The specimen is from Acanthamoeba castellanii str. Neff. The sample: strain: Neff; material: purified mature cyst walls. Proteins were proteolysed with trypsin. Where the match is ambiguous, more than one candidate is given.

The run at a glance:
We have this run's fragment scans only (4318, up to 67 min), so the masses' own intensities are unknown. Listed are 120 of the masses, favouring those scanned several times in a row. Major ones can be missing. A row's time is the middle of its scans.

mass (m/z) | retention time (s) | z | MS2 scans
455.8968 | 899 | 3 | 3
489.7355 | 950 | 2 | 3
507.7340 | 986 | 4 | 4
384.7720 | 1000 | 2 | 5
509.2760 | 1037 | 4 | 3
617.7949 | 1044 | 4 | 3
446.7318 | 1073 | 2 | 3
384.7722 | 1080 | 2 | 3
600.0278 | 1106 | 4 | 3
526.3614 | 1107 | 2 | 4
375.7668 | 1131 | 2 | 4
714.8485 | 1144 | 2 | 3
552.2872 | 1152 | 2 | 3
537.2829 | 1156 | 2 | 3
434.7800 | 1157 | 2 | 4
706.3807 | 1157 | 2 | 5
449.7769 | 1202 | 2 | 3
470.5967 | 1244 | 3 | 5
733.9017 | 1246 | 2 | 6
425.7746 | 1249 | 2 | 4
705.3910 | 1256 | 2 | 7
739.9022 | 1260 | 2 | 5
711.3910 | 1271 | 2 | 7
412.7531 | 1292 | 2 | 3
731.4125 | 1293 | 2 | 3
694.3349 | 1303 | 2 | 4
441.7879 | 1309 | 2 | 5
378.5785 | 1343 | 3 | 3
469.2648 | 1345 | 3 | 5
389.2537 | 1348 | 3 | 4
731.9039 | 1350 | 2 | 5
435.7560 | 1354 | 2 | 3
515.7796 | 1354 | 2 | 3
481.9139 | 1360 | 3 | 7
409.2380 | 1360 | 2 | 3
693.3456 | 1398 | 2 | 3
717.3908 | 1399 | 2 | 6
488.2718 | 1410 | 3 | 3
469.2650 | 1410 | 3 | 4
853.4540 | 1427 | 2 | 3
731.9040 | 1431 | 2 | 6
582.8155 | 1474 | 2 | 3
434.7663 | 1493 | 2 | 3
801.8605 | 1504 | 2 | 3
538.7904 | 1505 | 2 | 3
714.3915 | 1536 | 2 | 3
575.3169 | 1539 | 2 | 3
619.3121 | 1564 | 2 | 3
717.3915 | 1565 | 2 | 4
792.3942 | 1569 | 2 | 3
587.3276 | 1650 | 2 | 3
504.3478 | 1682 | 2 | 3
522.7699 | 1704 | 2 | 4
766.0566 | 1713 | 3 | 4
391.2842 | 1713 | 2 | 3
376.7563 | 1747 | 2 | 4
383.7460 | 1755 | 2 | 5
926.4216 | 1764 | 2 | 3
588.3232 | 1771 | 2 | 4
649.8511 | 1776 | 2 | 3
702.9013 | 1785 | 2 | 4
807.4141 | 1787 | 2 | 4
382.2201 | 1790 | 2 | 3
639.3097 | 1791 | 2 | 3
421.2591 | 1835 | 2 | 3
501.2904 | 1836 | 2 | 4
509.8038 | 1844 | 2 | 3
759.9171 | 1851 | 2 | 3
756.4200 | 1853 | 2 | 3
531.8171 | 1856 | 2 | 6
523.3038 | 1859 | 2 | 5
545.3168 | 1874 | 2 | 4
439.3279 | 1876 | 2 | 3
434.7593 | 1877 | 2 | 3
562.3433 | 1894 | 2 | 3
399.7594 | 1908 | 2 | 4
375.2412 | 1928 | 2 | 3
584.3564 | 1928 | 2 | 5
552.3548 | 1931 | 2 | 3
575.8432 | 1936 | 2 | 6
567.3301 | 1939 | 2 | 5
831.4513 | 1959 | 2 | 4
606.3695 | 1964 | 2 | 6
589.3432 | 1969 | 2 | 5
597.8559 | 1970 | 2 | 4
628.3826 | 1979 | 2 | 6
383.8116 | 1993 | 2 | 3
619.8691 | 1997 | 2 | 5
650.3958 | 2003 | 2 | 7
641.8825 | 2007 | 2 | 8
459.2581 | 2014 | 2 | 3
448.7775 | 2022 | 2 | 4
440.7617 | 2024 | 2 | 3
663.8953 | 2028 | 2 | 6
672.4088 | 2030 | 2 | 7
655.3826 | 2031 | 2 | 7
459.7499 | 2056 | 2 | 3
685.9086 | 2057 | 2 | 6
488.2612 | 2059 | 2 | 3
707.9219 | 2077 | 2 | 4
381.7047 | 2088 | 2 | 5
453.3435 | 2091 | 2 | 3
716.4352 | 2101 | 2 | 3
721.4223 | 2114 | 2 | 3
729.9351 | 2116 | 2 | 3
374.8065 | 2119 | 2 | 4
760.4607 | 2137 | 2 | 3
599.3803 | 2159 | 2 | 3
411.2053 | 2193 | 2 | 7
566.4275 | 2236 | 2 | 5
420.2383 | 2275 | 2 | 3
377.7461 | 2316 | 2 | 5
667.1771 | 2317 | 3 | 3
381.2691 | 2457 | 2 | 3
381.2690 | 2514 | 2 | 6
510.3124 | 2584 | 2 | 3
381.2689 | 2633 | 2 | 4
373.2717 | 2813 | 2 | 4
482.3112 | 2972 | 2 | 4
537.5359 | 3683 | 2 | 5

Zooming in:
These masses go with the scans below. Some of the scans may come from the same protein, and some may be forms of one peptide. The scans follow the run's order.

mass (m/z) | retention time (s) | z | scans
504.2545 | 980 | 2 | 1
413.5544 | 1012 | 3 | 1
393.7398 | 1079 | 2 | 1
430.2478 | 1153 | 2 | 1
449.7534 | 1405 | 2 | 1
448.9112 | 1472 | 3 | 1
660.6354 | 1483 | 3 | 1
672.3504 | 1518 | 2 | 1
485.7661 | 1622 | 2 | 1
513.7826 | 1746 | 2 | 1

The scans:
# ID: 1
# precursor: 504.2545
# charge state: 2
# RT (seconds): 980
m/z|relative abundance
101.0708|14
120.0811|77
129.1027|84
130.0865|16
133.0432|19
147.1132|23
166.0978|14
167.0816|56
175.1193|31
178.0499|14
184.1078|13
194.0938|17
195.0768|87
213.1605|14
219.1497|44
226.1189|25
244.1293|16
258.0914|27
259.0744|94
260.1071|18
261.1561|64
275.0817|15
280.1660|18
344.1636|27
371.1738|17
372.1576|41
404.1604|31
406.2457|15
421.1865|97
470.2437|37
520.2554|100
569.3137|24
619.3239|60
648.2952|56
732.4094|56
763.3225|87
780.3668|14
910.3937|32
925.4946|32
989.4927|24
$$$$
Best hit: QM(ox)IVVC(cam)NK - near certain, 99%
Annotation: 101.0708 [a1]; 129.1027 [y1-H2O]; 130.0865 [y1-NH3]; 133.0432 [immonium C(cam)]; 147.1132 [y1]; 213.1605 [internal IV]; 244.1293 [y2-NH3]; 258.0914 [b2-H2O]; 259.0744 [b2-NH3]; 260.1071 [internal VC(cam)]; 261.1561 [y2]; 275.0817 [internal C(cam)N]; 371.1738 [b3-H2O]; 372.1576 [b3-NH3]; 404.1604 [y3-NH3]; 421.1865 [y3]; 470.2437 [b4-H2O]; 520.2554 [y4]; 569.3137 [b5-H2O]; 619.3239 [y5]; 732.4094 [y6]

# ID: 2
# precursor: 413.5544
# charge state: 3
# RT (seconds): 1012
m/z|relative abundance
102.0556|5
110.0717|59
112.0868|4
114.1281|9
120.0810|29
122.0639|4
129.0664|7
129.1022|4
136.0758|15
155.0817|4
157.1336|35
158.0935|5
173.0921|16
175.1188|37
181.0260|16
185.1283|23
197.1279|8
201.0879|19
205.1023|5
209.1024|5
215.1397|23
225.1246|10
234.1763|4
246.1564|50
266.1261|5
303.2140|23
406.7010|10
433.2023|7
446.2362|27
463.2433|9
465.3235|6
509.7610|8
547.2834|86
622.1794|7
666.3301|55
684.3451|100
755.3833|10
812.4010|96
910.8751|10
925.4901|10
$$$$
Best hit: LAEIGAHTAEAR - near certain, 99%
Annotation: 102.0556 [immonium E]; 110.0717 [immonium H]; 112.0868 [immonium R-NH3]; 129.0664 [internal GA]; 155.0817 [internal TA-H2O]; 157.1336 [a2]; 158.0935 [y1-NH3]; 173.0921 [internal TA]; 175.1188 [y1]; 185.1283 [b2]; 201.0879 [internal AE]; 209.1024 [internal AH]; 246.1564 [y2]; 266.1261 [internal GAH]; 406.7010 [y8++]; 446.2362 [y4]; 463.2433 [y9++]; 547.2834 [y5]; 666.3301 [y6-H2O]; 684.3451 [y6]; 755.3833 [y7]; 812.4010 [y8]; 925.4901 [y9]

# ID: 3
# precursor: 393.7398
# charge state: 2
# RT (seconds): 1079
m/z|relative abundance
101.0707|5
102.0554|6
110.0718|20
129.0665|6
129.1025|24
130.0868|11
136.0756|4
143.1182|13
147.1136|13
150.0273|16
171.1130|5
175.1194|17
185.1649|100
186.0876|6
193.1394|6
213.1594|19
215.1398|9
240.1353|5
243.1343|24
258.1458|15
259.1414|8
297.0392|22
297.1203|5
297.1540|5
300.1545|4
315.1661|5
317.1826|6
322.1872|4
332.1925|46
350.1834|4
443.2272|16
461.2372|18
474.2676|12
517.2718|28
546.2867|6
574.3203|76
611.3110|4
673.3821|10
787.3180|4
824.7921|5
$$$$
Best hit: LVLEGQK - very likely, 90%
Annotation: 101.0707 [immonium Q]; 102.0554 [immonium E]; 129.1025 [y1-H2O]; 130.0868 [y1-NH3]; 147.1136 [y1]; 185.1649 [a2]; 186.0876 [internal GQ]; 213.1594 [b2]; 215.1398 [internal LE-CO]; 243.1343 [internal LE]; 258.1458 [y2-NH3]; 300.1545 [internal LEG]; 315.1661 [y3-NH3]; 332.1925 [y3]; 443.2272 [y4-H2O]; 461.2372 [y4]; 574.3203 [y5]; 673.3821 [y6]

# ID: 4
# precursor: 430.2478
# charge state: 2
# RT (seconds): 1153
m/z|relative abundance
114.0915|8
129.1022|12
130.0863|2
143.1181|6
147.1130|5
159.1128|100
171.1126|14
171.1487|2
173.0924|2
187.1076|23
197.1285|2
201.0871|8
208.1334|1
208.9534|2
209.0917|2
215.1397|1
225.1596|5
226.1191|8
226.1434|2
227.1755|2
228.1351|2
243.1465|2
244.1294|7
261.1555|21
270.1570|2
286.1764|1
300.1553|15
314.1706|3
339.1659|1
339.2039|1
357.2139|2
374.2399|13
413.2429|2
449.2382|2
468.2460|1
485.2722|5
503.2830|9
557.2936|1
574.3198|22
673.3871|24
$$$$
Best hit: SVVAELNK - very likely, 95%
Annotation: 129.1022 [y1-H2O]; 130.0863 [y1-NH3]; 143.1181 [internal VA-CO]; 147.1130 [y1]; 159.1128 [a2]; 171.1126 [internal VA]; 173.0924 [internal AE-CO]; 187.1076 [b2]; 201.0871 [internal AE]; 228.1351 [internal LN]; 243.1465 [y2-H2O]; 244.1294 [y2-NH3]; 261.1555 [y2]; 286.1764 [b3]; 300.1553 [internal VAE]; 314.1706 [internal AEL]; 339.2039 [b4-H2O]; 357.2139 [b4]; 374.2399 [y3]; 413.2429 [internal VAEL]; 468.2460 [b5-H2O]; 485.2722 [y4-H2O]; 503.2830 [y4]; 557.2936 [y5-NH3]; 574.3198 [y5]; 673.3871 [y6]

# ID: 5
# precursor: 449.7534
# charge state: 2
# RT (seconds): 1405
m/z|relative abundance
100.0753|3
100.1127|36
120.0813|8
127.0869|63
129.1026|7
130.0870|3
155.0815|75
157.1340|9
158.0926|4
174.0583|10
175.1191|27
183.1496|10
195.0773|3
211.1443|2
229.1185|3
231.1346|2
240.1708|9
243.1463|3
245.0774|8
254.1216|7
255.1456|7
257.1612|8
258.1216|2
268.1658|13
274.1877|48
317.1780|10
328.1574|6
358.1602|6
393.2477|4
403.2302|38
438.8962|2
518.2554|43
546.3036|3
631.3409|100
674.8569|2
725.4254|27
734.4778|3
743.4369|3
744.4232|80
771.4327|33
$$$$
Best hit: GPLLDEVR - near certain, 99%
Annotation: 127.0869 [a2]; 155.0815 [b2]; 158.0926 [y1-NH3]; 175.1191 [y1]; 183.1496 [internal PL-CO]; 211.1443 [internal PL]; 229.1185 [internal LD]; 240.1708 [a3]; 245.0774 [internal DE]; 257.1612 [y2-NH3]; 268.1658 [b3]; 274.1877 [y2]; 358.1602 [internal LDE]; 403.2302 [y3]; 518.2554 [y4]; 631.3409 [y5]; 744.4232 [y6]

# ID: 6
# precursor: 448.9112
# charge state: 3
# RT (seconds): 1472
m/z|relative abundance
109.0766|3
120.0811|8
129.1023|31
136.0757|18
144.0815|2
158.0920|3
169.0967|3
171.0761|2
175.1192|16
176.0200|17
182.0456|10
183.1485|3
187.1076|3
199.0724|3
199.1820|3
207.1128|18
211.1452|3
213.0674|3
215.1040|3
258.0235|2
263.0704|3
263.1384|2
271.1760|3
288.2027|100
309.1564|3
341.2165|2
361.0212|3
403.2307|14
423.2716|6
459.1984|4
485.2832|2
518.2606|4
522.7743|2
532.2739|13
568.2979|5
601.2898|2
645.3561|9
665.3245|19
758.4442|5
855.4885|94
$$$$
Best hit: VDM(ox)KPLLEDIR - near certain, 99%
Annotation: 158.0920 [y1-NH3]; 175.1192 [y1]; 183.1485 [internal PL-CO]; 187.1076 [a2]; 211.1452 [internal PL]; 215.1040 [b2]; 263.0704 [internal DM(ox)]; 271.1760 [y2-NH3]; 288.2027 [y2]; 403.2307 [y3]; 532.2739 [y4]; 568.2979 [internal PLLED]; 645.3561 [y5]; 758.4442 [y6]; 855.4885 [y7]

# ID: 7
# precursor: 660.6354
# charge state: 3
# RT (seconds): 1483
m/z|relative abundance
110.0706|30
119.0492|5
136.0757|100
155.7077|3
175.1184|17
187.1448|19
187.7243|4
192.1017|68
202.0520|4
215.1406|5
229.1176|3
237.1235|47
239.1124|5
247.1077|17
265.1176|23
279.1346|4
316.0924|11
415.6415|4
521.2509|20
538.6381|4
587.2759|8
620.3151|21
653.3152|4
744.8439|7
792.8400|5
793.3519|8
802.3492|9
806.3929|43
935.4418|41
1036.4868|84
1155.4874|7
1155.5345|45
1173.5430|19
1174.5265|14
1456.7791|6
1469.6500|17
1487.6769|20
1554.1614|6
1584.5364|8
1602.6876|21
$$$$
Best hit: YTIDGEGAHTEWVSC(cam)VR - near certain, 99%
Annotation: 110.0706 [immonium H]; 136.0757 [immonium Y]; 175.1184 [y1]; 187.1448 [internal TI-CO]; 215.1406 [internal TI]; 229.1176 [internal ID]; 237.1235 [a2]; 239.1124 [internal HT]; 247.1077 [b2-H2O]; 265.1176 [b2]; 521.2509 [y4]; 587.2759 [y9++]; 620.3151 [y5]; 792.8400 [y14-H2O++]; 806.3929 [y6]; 935.4418 [y7]; 1036.4868 [y8]; 1155.5345 [y9-H2O]; 1173.5430 [y9]; 1469.6500 [y13-H2O]; 1487.6769 [y13]; 1602.6876 [y14]

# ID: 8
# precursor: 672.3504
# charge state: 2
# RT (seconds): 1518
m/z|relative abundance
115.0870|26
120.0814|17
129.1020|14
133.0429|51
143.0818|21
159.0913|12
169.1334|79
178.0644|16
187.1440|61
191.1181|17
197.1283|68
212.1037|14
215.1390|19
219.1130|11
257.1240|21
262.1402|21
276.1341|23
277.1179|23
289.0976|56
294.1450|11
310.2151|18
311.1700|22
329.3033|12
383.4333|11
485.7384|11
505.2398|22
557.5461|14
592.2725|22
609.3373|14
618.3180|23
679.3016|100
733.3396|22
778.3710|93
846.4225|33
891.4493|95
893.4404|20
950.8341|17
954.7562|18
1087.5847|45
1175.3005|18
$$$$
Best hit: AANPVIVSSGWDK - near certain, 99%
Annotation: 115.0870 [a2]; 129.1020 [y1-H2O]; 143.0818 [b2]; 159.0913 [immonium W]; 257.1240 [b3]; 262.1402 [y2]; 311.1700 [internal NPV]; 505.2398 [y4]; 592.2725 [y5]; 679.3016 [y6]; 778.3710 [y7]; 891.4493 [y8]; 1087.5847 [y10]

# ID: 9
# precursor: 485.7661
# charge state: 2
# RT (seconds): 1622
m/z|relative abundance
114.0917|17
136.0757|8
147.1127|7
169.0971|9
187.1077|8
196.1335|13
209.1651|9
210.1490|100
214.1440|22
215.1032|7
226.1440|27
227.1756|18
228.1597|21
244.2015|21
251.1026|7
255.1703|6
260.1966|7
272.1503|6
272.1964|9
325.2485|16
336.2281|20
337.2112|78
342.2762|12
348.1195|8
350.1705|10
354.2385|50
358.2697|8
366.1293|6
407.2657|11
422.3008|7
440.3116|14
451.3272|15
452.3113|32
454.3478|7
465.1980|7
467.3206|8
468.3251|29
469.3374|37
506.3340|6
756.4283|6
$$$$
Best hit: VDSYVFLK - very likely, 90%
Annotation: 136.0757 [immonium Y]; 147.1127 [y1]; 187.1077 [a2]; 215.1032 [b2]; 260.1966 [y2]; 407.2657 [y3]; 465.1980 [b4]; 506.3340 [y4]; 756.4283 [y6]

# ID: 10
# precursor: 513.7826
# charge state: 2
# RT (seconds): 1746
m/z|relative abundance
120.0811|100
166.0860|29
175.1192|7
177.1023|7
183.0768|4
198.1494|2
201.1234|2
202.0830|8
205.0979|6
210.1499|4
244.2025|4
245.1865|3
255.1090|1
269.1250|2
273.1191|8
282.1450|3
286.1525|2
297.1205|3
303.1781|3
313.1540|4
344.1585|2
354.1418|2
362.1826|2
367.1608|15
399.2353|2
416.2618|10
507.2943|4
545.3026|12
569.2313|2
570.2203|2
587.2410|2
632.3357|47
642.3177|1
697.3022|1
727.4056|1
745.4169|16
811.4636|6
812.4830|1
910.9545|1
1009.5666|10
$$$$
Best hit: (pyro)-QAVLSELQR - near certain, 99%
Annotation: 175.1192 [y1]; 183.0768 [b2]; 282.1450 [b3]; 286.1525 [y2-NH3]; 303.1781 [y2]; 399.2353 [y3-NH3]; 416.2618 [y3]; 545.3026 [y4]; 632.3357 [y5]; 727.4056 [y6-H2O]; 745.4169 [y6]

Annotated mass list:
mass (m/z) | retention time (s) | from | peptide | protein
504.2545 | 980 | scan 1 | QM(ox)IVVC(cam)NK | Elongation factor 1alpha, somatic form, putative (L8GZK1)
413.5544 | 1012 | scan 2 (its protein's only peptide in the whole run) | LAEIGAHTAEAR | ABC transporter, ATPbinding domain containing protein (L8H021) (rests on one peptide)
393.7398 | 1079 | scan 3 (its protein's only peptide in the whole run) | LVLEGQK | Hsp20/alpha crystallin superfamily protein (L8GQ10) (rests on one peptide)
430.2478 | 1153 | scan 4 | SVVAELNK | Guanine nucleotide-binding protein beta subunit, putative (L8H4P8)
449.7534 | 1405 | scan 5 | GPLLDEVR | WH2 motif domain containing protein (L8GE17)
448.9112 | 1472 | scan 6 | VDM(ox)KPLLEDIR | WH2 motif domain containing protein (L8GE17)
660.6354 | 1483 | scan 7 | YTIDGEGAHTEWVSC(cam)VR | Guanine nucleotide-binding protein beta subunit, putative (L8H4P8)
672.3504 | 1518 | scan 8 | AANPVIVSSGWDK | Guanine nucleotide-binding protein beta subunit, putative (L8H4P8)
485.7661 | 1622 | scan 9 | VDSYVFLK | WH2 motif domain containing protein (L8GE17)
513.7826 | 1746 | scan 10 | (pyro)-QAVLSELQR | WH2 motif domain containing protein (L8GE17)

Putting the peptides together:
- Scans 4, 7 and 8: 3 peptides of Guanine nucleotide-binding protein beta subunit, putative (ACA1_199990, L8H4P8). These scans cover residues 140-156, 161-173 and 266-273 of its 321 residues.
- Scans 5, 6, 9 and 10: 4 peptides of WH2 motif domain containing protein (ACA1_127630, L8GE17). These scans cover residues 89-96, 98-106, 148-158 and 281-288 of its 335 residues.